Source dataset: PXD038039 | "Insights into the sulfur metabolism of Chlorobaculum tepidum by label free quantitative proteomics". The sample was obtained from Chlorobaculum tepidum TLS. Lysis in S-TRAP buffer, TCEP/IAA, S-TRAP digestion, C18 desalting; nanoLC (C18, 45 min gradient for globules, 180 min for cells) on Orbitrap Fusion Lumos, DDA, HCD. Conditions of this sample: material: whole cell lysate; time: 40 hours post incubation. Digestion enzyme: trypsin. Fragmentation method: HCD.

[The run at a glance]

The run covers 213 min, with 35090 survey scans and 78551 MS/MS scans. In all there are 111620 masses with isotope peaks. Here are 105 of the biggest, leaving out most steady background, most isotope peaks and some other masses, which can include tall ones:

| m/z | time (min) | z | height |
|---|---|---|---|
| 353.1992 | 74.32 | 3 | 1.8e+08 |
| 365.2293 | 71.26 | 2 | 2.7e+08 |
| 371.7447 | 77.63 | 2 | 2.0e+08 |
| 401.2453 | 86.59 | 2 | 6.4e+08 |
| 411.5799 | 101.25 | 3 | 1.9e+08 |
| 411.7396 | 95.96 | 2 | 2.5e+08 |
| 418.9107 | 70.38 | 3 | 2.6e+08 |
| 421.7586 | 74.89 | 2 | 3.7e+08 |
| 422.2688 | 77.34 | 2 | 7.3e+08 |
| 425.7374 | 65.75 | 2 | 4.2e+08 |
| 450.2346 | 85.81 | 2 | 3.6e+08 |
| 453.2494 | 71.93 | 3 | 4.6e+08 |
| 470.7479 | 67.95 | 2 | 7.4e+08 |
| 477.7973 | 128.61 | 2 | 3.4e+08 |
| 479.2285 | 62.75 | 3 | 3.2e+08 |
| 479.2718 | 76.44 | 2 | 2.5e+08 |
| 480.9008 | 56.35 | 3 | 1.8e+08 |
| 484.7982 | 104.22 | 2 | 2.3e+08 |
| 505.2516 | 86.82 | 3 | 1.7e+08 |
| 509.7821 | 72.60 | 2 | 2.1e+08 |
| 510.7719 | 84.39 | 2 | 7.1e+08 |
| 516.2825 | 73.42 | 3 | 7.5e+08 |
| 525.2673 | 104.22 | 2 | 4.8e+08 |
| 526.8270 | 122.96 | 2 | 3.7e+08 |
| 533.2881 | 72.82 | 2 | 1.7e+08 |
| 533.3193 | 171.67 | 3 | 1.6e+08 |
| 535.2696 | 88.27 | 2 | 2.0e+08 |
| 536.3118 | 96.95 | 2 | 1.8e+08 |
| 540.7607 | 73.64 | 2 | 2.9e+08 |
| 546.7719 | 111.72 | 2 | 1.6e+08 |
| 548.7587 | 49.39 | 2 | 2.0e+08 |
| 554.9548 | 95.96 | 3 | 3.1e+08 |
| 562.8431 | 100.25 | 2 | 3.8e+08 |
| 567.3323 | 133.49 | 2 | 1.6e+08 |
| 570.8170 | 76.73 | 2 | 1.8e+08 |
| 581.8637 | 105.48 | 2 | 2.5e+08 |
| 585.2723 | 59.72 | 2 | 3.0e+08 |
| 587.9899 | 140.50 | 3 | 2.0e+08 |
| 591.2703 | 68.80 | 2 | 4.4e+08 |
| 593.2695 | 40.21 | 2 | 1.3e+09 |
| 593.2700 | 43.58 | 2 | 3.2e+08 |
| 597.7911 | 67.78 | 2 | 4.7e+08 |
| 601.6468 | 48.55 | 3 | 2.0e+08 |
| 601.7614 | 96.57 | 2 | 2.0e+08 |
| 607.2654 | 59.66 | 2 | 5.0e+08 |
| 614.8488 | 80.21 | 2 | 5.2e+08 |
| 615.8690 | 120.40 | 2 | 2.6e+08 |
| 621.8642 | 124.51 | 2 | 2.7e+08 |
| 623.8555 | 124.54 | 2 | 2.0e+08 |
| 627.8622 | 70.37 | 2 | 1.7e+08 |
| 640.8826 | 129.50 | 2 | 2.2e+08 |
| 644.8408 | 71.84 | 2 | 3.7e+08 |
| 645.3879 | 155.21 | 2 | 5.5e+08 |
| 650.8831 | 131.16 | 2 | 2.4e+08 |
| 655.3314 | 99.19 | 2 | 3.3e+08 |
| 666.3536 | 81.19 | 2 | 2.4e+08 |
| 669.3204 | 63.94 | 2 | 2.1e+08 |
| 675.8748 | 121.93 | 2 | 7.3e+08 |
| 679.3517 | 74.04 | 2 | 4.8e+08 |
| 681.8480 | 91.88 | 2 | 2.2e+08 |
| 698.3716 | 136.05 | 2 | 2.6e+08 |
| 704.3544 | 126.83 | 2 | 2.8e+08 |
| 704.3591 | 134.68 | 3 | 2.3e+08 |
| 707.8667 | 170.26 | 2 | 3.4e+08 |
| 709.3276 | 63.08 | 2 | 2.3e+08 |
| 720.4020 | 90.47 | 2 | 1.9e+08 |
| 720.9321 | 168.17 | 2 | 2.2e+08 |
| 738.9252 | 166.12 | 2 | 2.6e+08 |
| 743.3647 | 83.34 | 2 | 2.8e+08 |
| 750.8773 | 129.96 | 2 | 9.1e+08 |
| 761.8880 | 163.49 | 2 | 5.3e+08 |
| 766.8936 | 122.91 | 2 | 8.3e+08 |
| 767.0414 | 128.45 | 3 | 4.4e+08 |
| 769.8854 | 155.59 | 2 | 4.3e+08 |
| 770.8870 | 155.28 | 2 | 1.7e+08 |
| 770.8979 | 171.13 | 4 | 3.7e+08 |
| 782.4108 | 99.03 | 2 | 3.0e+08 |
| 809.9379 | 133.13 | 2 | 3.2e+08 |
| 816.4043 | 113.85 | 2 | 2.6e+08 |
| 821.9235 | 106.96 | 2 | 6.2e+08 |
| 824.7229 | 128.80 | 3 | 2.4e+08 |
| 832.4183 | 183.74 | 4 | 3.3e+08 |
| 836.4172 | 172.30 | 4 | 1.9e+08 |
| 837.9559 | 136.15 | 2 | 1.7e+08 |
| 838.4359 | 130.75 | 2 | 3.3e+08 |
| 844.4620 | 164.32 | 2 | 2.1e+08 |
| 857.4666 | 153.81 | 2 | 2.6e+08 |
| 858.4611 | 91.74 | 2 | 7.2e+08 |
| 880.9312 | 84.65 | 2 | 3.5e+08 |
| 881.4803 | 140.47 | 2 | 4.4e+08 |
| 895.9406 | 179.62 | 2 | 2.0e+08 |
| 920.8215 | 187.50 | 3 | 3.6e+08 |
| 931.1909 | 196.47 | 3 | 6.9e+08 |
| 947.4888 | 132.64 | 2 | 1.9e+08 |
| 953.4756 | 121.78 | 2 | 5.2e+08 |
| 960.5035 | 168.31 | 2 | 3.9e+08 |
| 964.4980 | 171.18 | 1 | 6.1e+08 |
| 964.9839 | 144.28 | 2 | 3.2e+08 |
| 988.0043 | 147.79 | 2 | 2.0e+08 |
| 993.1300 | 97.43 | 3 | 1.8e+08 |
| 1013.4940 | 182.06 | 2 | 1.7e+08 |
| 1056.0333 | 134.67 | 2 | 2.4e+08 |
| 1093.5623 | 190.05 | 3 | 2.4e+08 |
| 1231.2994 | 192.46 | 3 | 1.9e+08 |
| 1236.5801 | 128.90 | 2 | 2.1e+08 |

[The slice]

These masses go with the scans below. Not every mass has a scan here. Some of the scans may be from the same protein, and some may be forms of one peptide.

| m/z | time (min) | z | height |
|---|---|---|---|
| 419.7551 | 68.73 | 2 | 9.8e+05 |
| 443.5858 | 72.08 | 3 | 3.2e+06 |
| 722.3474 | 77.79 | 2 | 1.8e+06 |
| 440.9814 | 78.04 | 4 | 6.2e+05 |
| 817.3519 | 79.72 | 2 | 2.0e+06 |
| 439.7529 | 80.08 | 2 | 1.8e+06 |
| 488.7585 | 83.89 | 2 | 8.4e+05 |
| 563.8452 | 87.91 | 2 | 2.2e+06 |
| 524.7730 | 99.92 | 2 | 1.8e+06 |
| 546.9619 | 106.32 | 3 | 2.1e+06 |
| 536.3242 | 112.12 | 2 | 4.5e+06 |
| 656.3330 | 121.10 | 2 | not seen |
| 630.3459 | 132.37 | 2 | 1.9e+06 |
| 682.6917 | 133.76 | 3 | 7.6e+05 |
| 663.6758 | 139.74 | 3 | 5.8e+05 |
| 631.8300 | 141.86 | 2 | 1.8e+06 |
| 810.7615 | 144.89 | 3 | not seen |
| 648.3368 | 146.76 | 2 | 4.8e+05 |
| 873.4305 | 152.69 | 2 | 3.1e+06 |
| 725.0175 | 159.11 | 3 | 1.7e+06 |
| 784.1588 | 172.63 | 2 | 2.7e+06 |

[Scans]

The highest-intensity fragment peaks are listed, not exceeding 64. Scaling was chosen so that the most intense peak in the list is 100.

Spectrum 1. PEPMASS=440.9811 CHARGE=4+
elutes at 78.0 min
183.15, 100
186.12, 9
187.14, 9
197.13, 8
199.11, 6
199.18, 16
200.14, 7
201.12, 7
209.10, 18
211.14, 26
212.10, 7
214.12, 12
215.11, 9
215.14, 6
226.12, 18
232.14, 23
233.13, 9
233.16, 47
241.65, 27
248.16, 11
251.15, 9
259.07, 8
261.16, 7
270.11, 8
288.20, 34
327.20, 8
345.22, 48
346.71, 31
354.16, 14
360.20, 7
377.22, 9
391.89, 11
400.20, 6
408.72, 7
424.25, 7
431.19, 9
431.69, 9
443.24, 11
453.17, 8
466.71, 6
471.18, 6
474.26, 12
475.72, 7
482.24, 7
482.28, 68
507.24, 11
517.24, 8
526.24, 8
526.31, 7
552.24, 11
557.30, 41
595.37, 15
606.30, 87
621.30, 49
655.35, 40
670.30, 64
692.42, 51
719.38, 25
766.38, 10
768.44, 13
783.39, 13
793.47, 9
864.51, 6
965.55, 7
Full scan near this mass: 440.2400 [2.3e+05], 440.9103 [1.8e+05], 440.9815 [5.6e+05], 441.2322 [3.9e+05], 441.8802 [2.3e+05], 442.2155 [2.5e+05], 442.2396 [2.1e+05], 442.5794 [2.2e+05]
What it could be:
1) QGESSVHATATPLHLGR: 99%
From: ComA2 protein (comA2, Q8KCU2)
Fragment ions: 215.11 = y2-NH3+, 232.14 = y2+, 233.13 = y4-NH3++, 241.65 = y4++, 345.22 = y3+, 346.71 = y6++, 354.16 = b7-H2O++, 391.89 = y11+++, 471.18 = b5-H2O+, 475.72 = b10-H2O++, 482.28 = y4+, 526.24 = b11-H2O++, 595.37 = y5+, 692.42 = y6+, 793.47 = y7+, 864.51 = y8+, 965.55 = y9+

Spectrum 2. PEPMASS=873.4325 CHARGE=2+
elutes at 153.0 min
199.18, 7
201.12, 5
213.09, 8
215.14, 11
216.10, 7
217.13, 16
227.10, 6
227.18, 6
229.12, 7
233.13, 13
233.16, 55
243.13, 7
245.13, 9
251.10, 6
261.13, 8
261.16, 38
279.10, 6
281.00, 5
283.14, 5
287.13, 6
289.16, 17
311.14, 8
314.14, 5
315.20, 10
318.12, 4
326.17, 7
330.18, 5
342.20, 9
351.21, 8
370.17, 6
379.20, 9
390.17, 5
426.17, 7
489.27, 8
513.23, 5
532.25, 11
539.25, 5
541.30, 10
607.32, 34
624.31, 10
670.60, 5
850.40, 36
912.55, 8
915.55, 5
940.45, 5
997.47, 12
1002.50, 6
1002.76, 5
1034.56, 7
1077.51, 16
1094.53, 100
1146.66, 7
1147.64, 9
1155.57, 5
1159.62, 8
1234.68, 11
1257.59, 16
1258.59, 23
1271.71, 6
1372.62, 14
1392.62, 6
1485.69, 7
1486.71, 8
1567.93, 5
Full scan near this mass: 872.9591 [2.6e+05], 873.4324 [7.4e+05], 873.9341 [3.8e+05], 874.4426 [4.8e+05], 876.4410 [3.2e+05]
What it could be:
1) FLLDYPFPENTAYR: 99%
From: Isochorismate synthase MenF (menF, Q8KBE9)
Fragment ions: 199.18 = int. LL-CO, 201.12 = int. LD-CO, 216.10 = int. NT, 217.13 = int. PF-CO, 227.10 = int. PE, 227.18 = int. LL, 229.12 = int. LD, 233.16 = a2+, 245.13 = int. PF, 251.10 = int. DY-CO, 261.16 = b2+, 279.10 = int. DY, 287.13 = int. NTA, 342.20 = int. LLD, 489.27 = b4+, 513.23 = int. PENTA, 539.25 = y9-NH3++, 624.31 = y5+, 850.40 = y7+, 997.47 = y8+, 1077.51 = y9-NH3+, 1094.53 = y9+, 1257.59 = y10+, 1258.59 = y10+ M+1, 1372.62 = y11+, 1485.69 = y12+

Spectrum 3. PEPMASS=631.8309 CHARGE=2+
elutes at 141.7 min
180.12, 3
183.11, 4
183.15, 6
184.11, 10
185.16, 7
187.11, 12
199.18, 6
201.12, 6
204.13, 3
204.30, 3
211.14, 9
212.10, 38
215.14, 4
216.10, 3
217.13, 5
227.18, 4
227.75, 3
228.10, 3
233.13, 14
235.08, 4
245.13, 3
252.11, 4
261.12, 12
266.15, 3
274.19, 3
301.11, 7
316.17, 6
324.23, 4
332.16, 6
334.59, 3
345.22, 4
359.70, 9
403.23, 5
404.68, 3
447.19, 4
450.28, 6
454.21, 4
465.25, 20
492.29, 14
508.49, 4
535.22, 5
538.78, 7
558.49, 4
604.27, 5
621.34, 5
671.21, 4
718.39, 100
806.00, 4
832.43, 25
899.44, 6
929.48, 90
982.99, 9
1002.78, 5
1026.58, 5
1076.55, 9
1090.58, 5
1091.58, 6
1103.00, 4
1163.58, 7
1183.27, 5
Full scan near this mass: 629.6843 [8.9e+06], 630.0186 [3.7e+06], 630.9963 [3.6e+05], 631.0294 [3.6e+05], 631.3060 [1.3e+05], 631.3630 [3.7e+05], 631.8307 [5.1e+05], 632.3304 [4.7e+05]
What it could be:
1) VSFPNPEGFLR: 99%
From: Multidrug resistance protein, AcrA/AcrE family (CT1288, Q8KCW9)
Fragment ions: 184.11 = int. PN-CO, 187.11 = b2+, 212.10 = int. PN, 217.13 = int. FP-CO, 245.13 = int. FP, 316.17 = b3-H2O+, 332.16 = int. SFP, 359.70 = y6++, 465.25 = y8++, 492.29 = y4+, 538.78 = y9++, 621.34 = y5+, 718.39 = y6+, 832.43 = y7+, 929.48 = y8+, 1076.55 = y9+, 1163.58 = y10+

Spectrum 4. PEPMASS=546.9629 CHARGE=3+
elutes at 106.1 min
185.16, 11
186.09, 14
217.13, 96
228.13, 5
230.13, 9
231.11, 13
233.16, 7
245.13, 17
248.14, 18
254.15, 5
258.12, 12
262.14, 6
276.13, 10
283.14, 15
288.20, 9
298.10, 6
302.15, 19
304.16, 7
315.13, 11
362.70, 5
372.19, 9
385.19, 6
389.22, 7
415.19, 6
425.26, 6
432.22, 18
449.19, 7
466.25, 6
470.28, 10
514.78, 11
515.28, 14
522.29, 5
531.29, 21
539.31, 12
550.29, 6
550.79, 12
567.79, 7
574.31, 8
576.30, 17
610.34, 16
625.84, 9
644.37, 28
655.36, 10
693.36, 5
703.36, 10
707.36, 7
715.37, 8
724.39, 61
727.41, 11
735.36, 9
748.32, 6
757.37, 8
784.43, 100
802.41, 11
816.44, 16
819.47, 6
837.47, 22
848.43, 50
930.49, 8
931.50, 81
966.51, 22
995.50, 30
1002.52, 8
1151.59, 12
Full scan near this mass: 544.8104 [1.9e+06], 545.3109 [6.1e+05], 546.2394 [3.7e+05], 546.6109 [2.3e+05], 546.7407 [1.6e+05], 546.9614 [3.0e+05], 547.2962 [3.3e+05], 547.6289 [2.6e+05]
What it could be:
1) QFIVGQEINANHLR: 99%
From: ComA2 protein (comA2, Q8KCU2)
Fragment ions: 248.14 = a2+, 258.12 = b2-H2O+, 276.13 = b2+, 288.20 = y2+, 315.13 = int. GQE, 362.70 = y6++, 372.19 = b3-NH3+, 389.22 = b3+, 425.26 = y3+, 470.28 = b4-H2O+, 539.31 = y4+, 567.79 = y10-NH3++, 576.30 = y10++, 610.34 = y5+, 625.84 = y11++, 655.36 = b6-H2O+, 707.36 = y6-NH3+, 724.39 = y6+, 802.41 = b7+, 837.47 = y7+, 966.51 = y8+, 1151.59 = y10+

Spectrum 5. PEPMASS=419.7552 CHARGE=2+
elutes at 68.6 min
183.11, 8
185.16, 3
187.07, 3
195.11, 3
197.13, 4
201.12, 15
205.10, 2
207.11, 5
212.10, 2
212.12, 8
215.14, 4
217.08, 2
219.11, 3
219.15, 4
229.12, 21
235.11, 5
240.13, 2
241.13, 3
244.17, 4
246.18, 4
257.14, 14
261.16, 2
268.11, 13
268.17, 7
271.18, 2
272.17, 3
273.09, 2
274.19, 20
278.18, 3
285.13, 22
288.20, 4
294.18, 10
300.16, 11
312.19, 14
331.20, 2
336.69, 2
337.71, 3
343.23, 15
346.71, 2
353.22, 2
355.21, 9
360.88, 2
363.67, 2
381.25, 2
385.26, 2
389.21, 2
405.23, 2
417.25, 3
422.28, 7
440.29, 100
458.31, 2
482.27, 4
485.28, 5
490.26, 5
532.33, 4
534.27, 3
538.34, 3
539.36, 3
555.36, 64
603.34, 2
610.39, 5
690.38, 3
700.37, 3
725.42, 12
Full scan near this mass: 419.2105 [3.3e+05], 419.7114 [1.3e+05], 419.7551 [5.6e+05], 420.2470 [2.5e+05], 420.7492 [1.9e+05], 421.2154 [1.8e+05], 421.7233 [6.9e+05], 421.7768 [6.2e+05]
What it could be:
1) IDAVPPVK: 99%
From: Multidrug resistance protein, AcrA/AcrE family (CT1288, Q8KCW9)
Fragment ions: 201.12 = a2+, 229.12 = b2+, 246.18 = y2+, 268.17 = int. AVP, 294.18 = int. VPP, 300.16 = b3+, 343.23 = y3+, 422.28 = y4-H2O+, 440.29 = y4+, 539.36 = y5+, 610.39 = y6+, 725.42 = y7+

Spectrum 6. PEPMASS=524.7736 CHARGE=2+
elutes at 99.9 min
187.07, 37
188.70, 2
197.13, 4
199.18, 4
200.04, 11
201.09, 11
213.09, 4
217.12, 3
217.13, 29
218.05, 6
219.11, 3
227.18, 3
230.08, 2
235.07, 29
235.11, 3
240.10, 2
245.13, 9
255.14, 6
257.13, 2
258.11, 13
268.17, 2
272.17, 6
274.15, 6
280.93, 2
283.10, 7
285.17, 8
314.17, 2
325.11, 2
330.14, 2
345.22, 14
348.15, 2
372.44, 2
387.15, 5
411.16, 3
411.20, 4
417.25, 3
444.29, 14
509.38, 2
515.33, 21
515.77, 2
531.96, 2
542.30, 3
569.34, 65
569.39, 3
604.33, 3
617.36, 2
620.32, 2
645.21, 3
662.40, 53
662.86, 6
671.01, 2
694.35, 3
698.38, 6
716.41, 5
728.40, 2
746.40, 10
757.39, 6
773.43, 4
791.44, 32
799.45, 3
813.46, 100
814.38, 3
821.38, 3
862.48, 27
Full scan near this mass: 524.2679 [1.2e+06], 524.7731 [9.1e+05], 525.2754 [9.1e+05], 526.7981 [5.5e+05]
What it could be:
1) DAAEFAVGIR: 99%
From: Isochorismate synthase MenF (menF, Q8KBE9)
Fragment ions: 187.07 = b2+, 240.10 = b3-H2O+, 258.11 = b3+, 330.14 = int. AEF-H2O, 345.22 = y3+, 348.15 = int. AEF, 387.15 = b4+, 444.29 = y4+, 515.33 = y5+, 515.77 = p-H2O++, 662.40 = y6+, 773.43 = y7-H2O+, 791.44 = y7+, 862.48 = y8+

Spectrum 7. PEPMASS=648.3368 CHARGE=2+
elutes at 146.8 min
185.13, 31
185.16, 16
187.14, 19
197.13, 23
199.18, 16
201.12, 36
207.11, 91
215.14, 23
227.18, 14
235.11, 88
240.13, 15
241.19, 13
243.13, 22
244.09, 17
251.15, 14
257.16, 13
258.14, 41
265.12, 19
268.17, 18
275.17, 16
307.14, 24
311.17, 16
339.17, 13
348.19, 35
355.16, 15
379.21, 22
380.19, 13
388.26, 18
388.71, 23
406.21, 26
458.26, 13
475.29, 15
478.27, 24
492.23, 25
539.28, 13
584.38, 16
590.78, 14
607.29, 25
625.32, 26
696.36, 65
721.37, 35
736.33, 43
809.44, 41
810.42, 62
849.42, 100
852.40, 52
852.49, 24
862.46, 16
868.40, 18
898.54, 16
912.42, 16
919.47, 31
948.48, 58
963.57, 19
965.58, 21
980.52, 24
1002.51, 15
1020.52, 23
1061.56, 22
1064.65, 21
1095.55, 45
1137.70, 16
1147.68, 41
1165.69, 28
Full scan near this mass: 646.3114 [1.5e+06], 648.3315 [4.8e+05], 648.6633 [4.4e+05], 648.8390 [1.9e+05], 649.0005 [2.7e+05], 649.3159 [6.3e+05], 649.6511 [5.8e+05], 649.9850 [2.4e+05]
What it could be:
1) SFLVLEEAMTR: 99%
From: Isochorismate synthase MenF (menF, Q8KBE9)
Fragment ions: 207.11 = a2+, 235.11 = b2+, 348.19 = b3+, 607.29 = y5+, 736.33 = y6+, 849.42 = y7+, 948.48 = y8+, 1061.56 = y9+

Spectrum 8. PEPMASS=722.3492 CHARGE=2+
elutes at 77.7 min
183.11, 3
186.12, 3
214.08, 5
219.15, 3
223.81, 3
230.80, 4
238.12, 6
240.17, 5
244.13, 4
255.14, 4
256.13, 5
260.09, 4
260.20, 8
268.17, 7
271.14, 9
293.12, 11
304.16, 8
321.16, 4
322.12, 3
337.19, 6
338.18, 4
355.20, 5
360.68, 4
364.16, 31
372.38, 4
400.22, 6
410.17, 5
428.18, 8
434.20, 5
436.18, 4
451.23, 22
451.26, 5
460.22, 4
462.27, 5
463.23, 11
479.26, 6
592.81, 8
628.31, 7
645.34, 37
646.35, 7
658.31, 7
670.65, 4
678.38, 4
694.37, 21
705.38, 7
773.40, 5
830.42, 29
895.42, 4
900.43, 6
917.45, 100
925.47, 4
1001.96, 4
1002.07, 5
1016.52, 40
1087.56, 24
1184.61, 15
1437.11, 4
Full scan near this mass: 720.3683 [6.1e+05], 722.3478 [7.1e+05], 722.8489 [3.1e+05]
What it could be:
1) DGSPAVSGQPMLER: 99%
From: Isochorismate synthase MenF (menF, Q8KBE9)
Fragment ions: 238.12 = int. SPA-H2O, 244.13 = int. VSG, 256.13 = int. SPA, 260.09 = b3+, 268.17 = int. PAV, 304.16 = y2+, 355.20 = int. SPAV, 400.22 = y3-NH3+, 410.17 = b5-H2O+, 428.18 = b5+, 592.81 = y11++, 628.31 = y5-NH3+, 645.34 = y5+, 773.40 = y6+, 830.42 = y7+, 900.43 = y8-NH3+, 917.45 = y8+, 1016.52 = y9+, 1087.56 = y10+, 1184.61 = y11+

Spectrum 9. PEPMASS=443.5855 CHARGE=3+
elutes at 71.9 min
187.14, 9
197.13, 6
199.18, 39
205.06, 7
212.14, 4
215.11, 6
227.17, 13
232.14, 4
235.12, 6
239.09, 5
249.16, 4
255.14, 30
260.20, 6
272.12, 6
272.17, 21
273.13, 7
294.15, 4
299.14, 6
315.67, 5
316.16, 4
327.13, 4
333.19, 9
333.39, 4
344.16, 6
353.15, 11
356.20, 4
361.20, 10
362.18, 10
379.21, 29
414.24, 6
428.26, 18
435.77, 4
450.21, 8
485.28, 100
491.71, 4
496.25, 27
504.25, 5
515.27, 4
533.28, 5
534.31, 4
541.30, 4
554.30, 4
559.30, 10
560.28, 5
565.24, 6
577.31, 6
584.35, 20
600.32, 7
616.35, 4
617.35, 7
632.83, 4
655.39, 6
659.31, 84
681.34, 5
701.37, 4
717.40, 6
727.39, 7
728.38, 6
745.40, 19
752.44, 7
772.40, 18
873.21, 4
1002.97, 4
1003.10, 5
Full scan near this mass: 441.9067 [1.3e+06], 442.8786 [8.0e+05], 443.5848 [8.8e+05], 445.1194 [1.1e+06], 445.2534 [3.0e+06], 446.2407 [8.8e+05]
What it could be:
1) QLHPTPAVGGVPR: 99%
From: Isochorismate synthase MenF (menF, Q8KBE9)
Fragment ions: 197.13 = int. VP, 235.12 = int. HP, 255.14 = y2-NH3+, 272.17 = y2+, 361.20 = b3-H2O+, 362.18 = b3-NH3+, 379.21 = b3+, 428.26 = y4+, 485.28 = y5+, 559.30 = b5-H2O+, 560.28 = b5-NH3+, 577.31 = b5+, 584.35 = y6+, 655.39 = y7+, 717.40 = a7+, 727.39 = b7-H2O+, 728.38 = b7-NH3+, 745.40 = b7+, 752.44 = y8+

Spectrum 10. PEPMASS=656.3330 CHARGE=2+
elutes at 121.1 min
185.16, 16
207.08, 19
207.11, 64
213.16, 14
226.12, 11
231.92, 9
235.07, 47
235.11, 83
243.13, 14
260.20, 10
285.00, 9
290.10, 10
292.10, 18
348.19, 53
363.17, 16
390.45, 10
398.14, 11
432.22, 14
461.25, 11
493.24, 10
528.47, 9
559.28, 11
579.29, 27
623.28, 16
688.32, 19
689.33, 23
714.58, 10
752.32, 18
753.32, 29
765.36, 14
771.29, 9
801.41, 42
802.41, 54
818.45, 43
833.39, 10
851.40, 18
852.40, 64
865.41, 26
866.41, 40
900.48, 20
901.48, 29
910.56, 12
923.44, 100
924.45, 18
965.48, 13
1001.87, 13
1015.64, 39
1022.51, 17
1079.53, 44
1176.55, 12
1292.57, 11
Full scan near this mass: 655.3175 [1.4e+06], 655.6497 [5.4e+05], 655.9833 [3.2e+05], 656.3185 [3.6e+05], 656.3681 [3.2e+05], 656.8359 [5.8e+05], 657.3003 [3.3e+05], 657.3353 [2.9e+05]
Relative to scan 7, this peptide measures about 15.99 Da heavier. Recurring here: that scan's b2+ and b3+. Shifted by that mass: scan 7's y5+ to 623.28, y6+ to 752.32, y7+ to 865.41.
What it could be:
1) SFLVLEEAM[+15.9949]TR: 99%
From: Isochorismate synthase MenF (menF, Q8KBE9)
Fragment ions: 207.11 = a2+, 235.11 = b2+, 348.19 = b3+, 559.28 = y5-CH4SO+, 623.28 = y5+, 688.32 = y6-CH4SO+, 752.32 = y6+, 801.41 = y7-CH4SO+, 865.41 = y7+, 900.48 = y8-CH4SO+
Probable second peptide in the scan: M[+15.9949]SGVASWFQER, 2+, precursor 657.30. Ions: 235.07 = b2+, 292.10 = b3+, 432.22 = y3+, 579.29 = y4+, 765.36 = y5+, 852.40 = y6+, 923.44 = y7+, 1079.53 = y9+

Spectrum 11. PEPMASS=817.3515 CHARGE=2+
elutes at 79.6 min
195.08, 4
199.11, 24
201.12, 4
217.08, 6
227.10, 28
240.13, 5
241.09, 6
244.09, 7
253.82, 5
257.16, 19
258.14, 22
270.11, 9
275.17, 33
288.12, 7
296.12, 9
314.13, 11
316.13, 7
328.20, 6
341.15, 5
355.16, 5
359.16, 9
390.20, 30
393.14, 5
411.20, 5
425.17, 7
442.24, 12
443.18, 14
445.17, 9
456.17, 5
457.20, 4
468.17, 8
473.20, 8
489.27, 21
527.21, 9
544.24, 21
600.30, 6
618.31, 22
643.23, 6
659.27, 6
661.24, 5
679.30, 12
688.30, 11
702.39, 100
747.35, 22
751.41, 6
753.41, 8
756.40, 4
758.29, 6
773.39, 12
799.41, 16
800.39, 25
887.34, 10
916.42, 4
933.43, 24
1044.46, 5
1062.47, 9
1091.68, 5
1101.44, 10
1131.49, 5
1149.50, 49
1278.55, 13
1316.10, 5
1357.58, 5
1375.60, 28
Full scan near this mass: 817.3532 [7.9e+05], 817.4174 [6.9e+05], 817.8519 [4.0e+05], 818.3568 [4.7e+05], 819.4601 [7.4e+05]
What it could be:
1) GSNPESEWEEVDQK: 99%
From: Isochorismate synthase MenF (menF, Q8KBE9)
Fragment ions: 199.11 = int. PE-CO, 217.08 = int. ES, 227.10 = int. PE, 241.09 = b3-H2O+, 244.09 = int. DQ, 257.16 = y2-H2O+, 258.14 = y2-NH3+, 275.17 = y2+, 296.12 = int. PES-H2O, 314.13 = int. PES, 316.13 = int. EW, 341.15 = int. NPE, 390.20 = y3+, 443.18 = int. PESE, 445.17 = int. EWE, 468.17 = b5-NH3+, 489.27 = y4+, 544.24 = int. WEEV, 600.30 = y5-H2O+, 618.31 = y5+, 679.30 = y11-H2O++, 688.30 = y11++, 747.35 = y6+, 758.29 = int. PESEWE, 887.34 = b8+, 933.43 = y7+, 1044.46 = y8-H2O+, 1062.47 = y8+, 1131.49 = y9-H2O+, 1149.50 = y9+, 1278.55 = y10+, 1375.60 = y11+

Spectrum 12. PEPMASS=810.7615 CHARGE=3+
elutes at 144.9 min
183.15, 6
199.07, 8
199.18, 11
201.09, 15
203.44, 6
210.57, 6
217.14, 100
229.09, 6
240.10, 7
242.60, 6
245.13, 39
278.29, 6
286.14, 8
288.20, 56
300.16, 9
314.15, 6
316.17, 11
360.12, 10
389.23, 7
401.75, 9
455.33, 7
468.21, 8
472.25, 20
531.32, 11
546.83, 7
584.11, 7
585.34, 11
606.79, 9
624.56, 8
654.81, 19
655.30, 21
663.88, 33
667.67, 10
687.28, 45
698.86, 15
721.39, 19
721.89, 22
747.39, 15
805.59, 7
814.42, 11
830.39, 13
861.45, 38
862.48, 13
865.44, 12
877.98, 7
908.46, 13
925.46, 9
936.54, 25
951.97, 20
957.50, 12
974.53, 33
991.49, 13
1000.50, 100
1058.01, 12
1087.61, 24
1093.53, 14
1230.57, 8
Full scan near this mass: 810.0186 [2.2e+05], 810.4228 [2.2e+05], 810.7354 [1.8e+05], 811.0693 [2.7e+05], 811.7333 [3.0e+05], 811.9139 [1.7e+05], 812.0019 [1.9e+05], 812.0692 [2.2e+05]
What it could be:
1) EALKADDSIASELLLNSEKDIR: 90%
From: Isochorismate synthase MenF (menF, Q8KBE9)
Fragment ions: 201.09 = b2+, 288.20 = y2+, 531.32 = y4+, 606.79 = b12-H2O++, 747.39 = y6+, 830.39 = b8+, 861.45 = y7+, 925.46 = b9-H2O+, 957.50 = y8-NH3+, 974.53 = y8+, 1087.61 = y9+, 1230.57 = b12+

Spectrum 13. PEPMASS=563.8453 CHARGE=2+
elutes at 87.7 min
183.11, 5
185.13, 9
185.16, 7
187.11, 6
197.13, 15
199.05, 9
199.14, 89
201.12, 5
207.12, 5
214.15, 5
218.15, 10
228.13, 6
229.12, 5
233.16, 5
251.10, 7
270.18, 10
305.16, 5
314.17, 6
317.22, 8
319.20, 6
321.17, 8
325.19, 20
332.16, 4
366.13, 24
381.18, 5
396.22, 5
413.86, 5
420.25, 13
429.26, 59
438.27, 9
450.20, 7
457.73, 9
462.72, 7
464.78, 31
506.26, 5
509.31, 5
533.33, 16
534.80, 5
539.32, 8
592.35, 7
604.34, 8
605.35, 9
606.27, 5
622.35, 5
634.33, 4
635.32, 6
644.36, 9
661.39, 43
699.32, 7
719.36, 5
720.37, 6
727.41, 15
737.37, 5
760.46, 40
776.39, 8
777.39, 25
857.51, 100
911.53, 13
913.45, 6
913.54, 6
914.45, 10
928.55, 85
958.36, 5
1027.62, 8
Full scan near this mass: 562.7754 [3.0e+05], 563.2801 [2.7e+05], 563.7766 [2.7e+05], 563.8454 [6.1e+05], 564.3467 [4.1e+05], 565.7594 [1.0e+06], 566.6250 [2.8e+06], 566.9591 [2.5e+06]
What it could be:
1) VVAPVQLTTAK: 99%
From: Multidrug resistance protein, AcrA/AcrE family (CT1288, Q8KCW9)
Fragment ions: 197.13 = int. PV, 199.14 = b2+, 201.12 = y2-NH3+, 218.15 = y2+, 228.13 = int. VQ, 270.18 = b3+, 319.20 = y3+, 325.19 = int. PVQ, 396.22 = int. APVQ, 420.25 = y4+, 429.26 = y8++, 438.27 = int. PVQL, 464.78 = y9++, 533.33 = y5+, 539.32 = int. PVQLT, 644.36 = y6-NH3+, 661.39 = y6+, 760.46 = y7+, 857.51 = y8+, 928.55 = y9+, 1027.62 = y10+

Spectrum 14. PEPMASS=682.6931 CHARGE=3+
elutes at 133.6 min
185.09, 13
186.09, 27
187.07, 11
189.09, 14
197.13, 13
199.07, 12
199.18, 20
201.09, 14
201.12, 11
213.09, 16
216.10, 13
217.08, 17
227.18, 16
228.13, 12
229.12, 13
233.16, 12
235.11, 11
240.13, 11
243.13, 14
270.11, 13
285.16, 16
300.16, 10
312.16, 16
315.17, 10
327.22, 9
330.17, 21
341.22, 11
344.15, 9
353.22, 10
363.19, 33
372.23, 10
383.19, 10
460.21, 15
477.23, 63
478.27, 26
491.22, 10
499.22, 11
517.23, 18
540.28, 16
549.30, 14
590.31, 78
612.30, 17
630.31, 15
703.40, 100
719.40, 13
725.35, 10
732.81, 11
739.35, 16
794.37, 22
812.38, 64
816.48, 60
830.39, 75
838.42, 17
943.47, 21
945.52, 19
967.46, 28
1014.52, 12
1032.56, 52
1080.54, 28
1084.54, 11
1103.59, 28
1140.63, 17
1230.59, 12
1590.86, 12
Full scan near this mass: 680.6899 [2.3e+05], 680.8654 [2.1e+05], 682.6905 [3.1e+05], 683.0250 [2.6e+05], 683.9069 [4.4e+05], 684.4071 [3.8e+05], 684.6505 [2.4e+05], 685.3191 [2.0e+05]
Compared with scan 12, this peptide measures about 384.21 Da lighter. The peaks in common include scan 12's b2+, b8+ and b12+. Moved by the same mass: scan 12's y6+ to 363.19 (y3+ here), y7+ to 477.23 (y4+ here), y8+ to 590.31 (y5+ here), y9+ to 703.40 (y6+ here).
What it could be:
1) EALKADDSIASELLLNSEK: 99%
From: Isochorismate synthase MenF (menF, Q8KBE9)
Fragment ions: 187.07 = int. AD, 189.09 = int. SE-CO, 199.07 = int. SE-H2O, 199.18 = int. LL-CO, 201.09 = b2+, 201.12 = int. SI, 217.08 = int. SE, 227.18 = int. LL, 228.13 = int. LN, 243.13 = int. EL, 312.16 = int. SEL-H2O, 315.17 = int. KAD, 330.17 = int. SEL, 341.22 = int. LLN, 363.19 = y3+, 460.21 = y4-NH3+, 477.23 = y4+, 590.31 = y5+, 703.40 = y6+, 725.35 = b7-H2O+, 812.38 = b8-H2O+, 816.48 = y7+, 830.39 = b8+, 943.47 = b9+, 945.52 = y8+, 1032.56 = y9+, 1103.59 = y10+, 1230.59 = b12+

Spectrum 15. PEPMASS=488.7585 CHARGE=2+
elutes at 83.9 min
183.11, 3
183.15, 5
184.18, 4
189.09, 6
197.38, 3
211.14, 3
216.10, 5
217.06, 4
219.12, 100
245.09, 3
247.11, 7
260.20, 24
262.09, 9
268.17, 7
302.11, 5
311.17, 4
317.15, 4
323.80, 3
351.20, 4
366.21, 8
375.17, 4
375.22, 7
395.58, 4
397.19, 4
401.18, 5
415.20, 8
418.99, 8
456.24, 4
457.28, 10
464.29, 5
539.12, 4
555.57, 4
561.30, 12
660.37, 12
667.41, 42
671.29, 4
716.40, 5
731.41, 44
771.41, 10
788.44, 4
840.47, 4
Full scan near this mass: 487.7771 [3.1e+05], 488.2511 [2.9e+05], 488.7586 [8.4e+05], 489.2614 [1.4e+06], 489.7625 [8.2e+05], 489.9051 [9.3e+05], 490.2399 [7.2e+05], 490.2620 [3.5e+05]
What it could be:
1) TSQVWDIK: 99%
From: ComA2 protein (comA2, Q8KCU2)
Fragment ions: 189.09 = b2+, 260.20 = y2+, 317.15 = b3+, 375.22 = y3+, 561.30 = y4+, 660.37 = y5+, 771.41 = y6-NH3+, 788.44 = y6+

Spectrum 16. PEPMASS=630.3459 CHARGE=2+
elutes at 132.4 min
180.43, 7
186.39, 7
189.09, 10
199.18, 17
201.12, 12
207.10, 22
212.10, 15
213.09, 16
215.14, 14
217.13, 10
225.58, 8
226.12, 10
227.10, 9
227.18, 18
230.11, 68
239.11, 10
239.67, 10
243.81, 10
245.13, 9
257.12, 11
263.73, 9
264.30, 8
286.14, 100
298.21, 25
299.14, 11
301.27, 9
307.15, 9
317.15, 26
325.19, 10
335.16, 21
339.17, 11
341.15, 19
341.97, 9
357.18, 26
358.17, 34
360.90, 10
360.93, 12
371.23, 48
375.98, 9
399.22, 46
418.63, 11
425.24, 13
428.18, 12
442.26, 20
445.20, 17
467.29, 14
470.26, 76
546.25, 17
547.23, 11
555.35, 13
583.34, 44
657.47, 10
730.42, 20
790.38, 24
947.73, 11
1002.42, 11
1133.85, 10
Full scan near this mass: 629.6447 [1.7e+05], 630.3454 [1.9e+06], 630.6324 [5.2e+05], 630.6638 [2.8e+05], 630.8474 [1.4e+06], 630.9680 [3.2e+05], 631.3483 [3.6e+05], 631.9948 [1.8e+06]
What it could be:
1) IGDILAITQQTS: 90%
From: Isochorismate synthase MenF (menF, Q8KBE9)
Fragment ions: 189.09 = y2-H2O+, 207.10 = y2+, 286.14 = b3+, 298.21 = int. ILA, 317.15 = y3-H2O+, 335.16 = y3+, 358.17 = int. TQQ, 371.23 = a4+, 399.22 = b4+, 445.20 = y4-H2O+, 546.25 = y5-H2O+, 547.23 = y5-NH3+, 555.35 = a6+, 583.34 = b6+

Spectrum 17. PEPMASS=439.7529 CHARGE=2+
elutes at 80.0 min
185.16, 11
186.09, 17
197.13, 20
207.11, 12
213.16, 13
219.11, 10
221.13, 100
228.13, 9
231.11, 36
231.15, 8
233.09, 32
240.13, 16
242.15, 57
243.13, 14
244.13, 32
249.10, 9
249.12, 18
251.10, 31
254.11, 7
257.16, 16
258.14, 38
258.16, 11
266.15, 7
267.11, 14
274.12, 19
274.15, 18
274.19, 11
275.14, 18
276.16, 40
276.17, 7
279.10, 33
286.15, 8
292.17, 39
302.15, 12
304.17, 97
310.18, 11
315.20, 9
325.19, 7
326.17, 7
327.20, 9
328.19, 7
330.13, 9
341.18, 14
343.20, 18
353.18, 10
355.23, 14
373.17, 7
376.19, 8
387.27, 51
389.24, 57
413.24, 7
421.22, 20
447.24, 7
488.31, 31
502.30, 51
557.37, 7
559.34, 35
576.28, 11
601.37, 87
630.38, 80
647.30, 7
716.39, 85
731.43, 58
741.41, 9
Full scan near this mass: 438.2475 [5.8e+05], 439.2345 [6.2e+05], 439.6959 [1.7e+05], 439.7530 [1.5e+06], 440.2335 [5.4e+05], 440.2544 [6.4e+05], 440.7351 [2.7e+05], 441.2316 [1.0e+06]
What it could be:
1) FTAAVLEK: 99%
From: ComA2 protein (comA2, Q8KCU2)
Fragment ions: 221.13 = a2+, 231.11 = b2-H2O+, 242.15 = int. AAV, 244.13 = int. TAA, 249.12 = b2+, 258.14 = y2-H2O+, 276.16 = y2+, 292.17 = a3+, 302.15 = b3-H2O+, 343.20 = int. TAAV, 355.23 = int. AAVL, 389.24 = y3+, 413.24 = int. AVLE, 488.31 = y4+, 559.34 = y5+, 630.38 = y6+, 731.43 = y7+
Probable second peptide in the scan: YDVDIVR, 2+, precursor 440.23. Ions: 274.19 = y2+, 279.10 = b2+, 387.27 = y3+, 502.30 = y4+, 601.37 = y5+, 716.39 = y6+

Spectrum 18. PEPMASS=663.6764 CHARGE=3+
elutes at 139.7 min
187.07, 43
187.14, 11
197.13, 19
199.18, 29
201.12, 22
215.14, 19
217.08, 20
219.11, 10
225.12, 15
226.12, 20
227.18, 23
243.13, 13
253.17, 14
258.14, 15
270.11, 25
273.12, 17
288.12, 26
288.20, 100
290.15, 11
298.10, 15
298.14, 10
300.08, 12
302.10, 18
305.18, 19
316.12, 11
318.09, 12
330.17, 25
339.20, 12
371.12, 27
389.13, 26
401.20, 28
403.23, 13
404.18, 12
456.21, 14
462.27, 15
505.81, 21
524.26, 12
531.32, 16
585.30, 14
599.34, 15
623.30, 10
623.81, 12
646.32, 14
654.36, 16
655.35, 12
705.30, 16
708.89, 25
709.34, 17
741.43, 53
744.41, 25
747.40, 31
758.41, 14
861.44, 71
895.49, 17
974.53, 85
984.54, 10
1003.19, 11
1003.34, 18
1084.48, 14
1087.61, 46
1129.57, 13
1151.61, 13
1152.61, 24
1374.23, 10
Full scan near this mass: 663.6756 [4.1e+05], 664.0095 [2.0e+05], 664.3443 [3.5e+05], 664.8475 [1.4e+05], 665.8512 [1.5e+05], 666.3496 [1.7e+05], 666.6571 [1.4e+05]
Compared with scan 12, this peptide measures about 441.26 Da lighter. Recurring here: scan 12's y2+, y4+, y6+, y7+, y8+ and y9+. Shifted by that mass: scan 12's b8+ to 389.13 (b4+ here).
What it could be:
1) ADDSIASELLLNSEKDIR: 99%
From: Isochorismate synthase MenF (menF, Q8KBE9)
Fragment ions: 187.07 = b2+, 270.11 = int. ASE-H2O, 288.12 = int. ASE, 288.20 = y2+, 300.08 = int. DDS-H2O, 302.10 = b3+, 318.09 = int. DDS, 330.17 = int. SEL, 371.12 = b4-H2O+, 389.13 = b4+, 401.20 = int. IASE, 403.23 = y3+, 531.32 = y4+, 708.89 = y12++, 744.41 = y13++, 747.40 = y6+, 861.44 = y7+, 974.53 = y8+, 1087.61 = y9+

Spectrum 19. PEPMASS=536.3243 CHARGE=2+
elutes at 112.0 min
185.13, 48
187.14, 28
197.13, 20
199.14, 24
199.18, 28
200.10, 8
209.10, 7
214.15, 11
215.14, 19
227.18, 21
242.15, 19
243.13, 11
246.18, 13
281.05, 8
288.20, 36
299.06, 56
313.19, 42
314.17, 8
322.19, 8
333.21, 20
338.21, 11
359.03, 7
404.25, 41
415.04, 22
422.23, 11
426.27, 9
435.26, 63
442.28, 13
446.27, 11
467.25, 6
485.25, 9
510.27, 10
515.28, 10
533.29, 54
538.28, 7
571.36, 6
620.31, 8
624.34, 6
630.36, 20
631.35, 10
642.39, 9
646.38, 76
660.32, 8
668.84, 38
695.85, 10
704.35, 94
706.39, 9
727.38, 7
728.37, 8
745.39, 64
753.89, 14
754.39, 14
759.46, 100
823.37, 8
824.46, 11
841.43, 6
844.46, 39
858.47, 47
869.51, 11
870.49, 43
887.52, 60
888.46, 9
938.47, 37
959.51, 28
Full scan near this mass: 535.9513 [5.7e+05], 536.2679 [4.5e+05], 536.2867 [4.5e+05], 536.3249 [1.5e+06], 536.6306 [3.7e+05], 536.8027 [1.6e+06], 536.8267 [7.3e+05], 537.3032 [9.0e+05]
What it could be:
1) ALQLLEASVK: 99%
From: Isochorismate synthase MenF (menF, Q8KBE9)
Fragment ions: 185.13 = b2+, 246.18 = y2+, 313.19 = b3+, 314.17 = int. LEA, 333.21 = y3+, 404.25 = y4+, 426.27 = b4+, 435.26 = y8-H2O++, 515.28 = y5-H2O+, 533.29 = y5+, 646.38 = y6+, 759.46 = y7+, 869.51 = y8-H2O+, 870.49 = y8-NH3+, 887.52 = y8+
Probable second peptide in the scan: ITIDNIDIR, 2+, precursor 536.80. Ions: 215.14 = b2+, 288.20 = y2+, 630.36 = y5+, 745.39 = y6+, 858.47 = y7+, 959.51 = y8+

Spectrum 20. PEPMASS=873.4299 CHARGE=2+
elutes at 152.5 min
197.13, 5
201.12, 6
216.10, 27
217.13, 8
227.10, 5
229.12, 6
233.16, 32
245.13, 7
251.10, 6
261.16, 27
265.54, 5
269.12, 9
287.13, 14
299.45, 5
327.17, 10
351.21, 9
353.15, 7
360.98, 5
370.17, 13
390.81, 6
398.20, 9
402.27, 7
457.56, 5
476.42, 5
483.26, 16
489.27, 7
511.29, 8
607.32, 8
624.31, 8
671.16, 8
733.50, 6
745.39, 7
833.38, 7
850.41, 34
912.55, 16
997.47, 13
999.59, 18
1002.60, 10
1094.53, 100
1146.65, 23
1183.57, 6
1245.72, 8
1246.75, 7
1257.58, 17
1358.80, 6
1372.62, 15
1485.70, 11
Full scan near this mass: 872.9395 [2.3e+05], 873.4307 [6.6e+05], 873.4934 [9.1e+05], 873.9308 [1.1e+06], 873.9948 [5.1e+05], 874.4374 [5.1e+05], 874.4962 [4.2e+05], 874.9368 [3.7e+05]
The same precursor as scan 2. Shared peaks include that scan's b4+, y5+, y7+, y8+, y9+, y10+, y11+ and y12+.
What it could be:
1) FLLDYPFPENTAYR: 99%
From: Isochorismate synthase MenF (menF, Q8KBE9)
Fragment ions: 201.12 = int. LD-CO, 217.13 = int. PF-CO, 227.10 = int. PE, 229.12 = int. LD, 233.16 = a2+, 245.13 = int. PF, 261.16 = b2+, 489.27 = b4+, 624.31 = y5+, 833.38 = y7-NH3+, 850.41 = y7+, 997.47 = y8+, 1094.53 = y9+, 1257.58 = y10+, 1372.62 = y11+, 1485.70 = y12+
Probable second peptide in the scan: TNATLVFSPTQALLAAK, 2+, precursor 873.49. Ions: 216.10 = b2+, 287.13 = b3+, 402.27 = y4+, 912.55 = y9+, 999.59 = y10+, 1146.65 = y11+, 1245.72 = y12+, 1358.80 = y13+

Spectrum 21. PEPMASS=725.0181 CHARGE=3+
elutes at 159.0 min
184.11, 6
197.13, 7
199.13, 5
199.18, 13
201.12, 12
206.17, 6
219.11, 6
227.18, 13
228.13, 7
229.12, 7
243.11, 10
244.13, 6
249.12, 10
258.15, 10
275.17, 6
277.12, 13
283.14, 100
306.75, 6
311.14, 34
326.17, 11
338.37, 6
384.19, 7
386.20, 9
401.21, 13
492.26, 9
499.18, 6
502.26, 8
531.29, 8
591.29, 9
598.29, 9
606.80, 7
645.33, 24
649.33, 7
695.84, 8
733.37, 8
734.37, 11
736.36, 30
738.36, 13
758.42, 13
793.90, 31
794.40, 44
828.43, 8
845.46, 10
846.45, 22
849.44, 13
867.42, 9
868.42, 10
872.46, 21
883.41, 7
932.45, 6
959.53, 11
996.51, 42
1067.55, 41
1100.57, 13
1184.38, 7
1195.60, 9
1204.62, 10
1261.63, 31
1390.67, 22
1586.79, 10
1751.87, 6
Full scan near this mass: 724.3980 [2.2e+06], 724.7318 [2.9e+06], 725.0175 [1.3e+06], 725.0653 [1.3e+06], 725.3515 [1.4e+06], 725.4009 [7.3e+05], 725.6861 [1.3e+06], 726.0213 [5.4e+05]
What it could be:
1) FYFEPVEGHAFISFTPER: 99%
From: Isochorismate synthase MenF (menF, Q8KBE9)
Fragment ions: 197.13 = int. PV, 201.12 = int. IS, 219.11 = int. AF, 229.12 = int. VE, 249.12 = int. FT, 277.12 = int. FE, 283.14 = a2+, 311.14 = b2+, 326.17 = int. EPV, 384.19 = y3-NH3+, 401.21 = y3+, 502.26 = y4+, 591.29 = int. PVEGHA, 649.33 = y5+, 695.84 = y12++, 736.36 = y6+, 793.90 = y14++, 794.40 = y14++ M+1, 849.44 = y7+, 996.51 = y8+, 1067.55 = y9+, 1204.62 = y10+, 1261.63 = y11+, 1390.67 = y12+, 1586.79 = y14+

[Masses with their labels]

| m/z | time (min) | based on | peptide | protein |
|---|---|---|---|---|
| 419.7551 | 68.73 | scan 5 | IDAVPPVK | Multidrug resistance protein, AcrA/AcrE family (Q8KCW9) |
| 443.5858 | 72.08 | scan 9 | QLHPTPAVGGVPR | menF |
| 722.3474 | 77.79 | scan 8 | DGSPAVSGQPMLER | menF |
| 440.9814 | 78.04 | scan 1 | QGESSVHATATPLHLGR | comA2 |
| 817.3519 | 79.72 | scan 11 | GSNPESEWEEVDQK | menF |
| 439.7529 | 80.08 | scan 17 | FTAAVLEK | comA2 |
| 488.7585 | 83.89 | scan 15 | TSQVWDIK | comA2 |
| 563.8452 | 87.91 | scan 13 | VVAPVQLTTAK | Multidrug resistance protein, AcrA/AcrE family (Q8KCW9) |
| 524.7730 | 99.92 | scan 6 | DAAEFAVGIR | menF |
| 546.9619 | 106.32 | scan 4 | QFIVGQEINANHLR | comA2 |
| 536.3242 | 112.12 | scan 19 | ALQLLEASVK | menF |
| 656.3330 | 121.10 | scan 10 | SFLVLEEAM[+15.9949]TR | menF |
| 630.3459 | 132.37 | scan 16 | IGDILAITQQTS | menF |
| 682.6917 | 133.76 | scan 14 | EALKADDSIASELLLNSEK | menF |
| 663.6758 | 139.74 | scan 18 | ADDSIASELLLNSEKDIR | menF |
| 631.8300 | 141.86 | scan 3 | VSFPNPEGFLR | Multidrug resistance protein, AcrA/AcrE family (Q8KCW9) |
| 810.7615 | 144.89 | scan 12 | EALKADDSIASELLLNSEKDIR | menF |
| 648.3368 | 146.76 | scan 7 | SFLVLEEAMTR | menF |
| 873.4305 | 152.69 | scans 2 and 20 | FLLDYPFPENTAYR | menF |
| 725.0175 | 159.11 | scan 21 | FYFEPVEGHAFISFTPER | menF |
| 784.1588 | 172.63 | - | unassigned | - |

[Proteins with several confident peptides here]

- Scans 1, 4, 15 and 17: 4 peptides of ComA2 protein (comA2, Q8KCU2). These scans cover residues 85-98, 102-126 and 140-147 of its 149 residues.
- Scans 2, 6, 7, 8, 9, 10, 11, 12, 14, 16, 18, 19, 20 and 21: 12 peptides of Isochorismate synthase MenF (menF, Q8KBE9). These scans cover residues 33-42, 49-62, 116-126, 263-294, 315-336, 394-406, 434-443 and 463-488 of its 488 residues.
- Scans 3, 5 and 13: 3 peptides of Multidrug resistance protein, AcrA/AcrE family (CT1288, Q8KCW9). These scans cover residues 140-150, 242-249 and 282-292 of its 396 residues.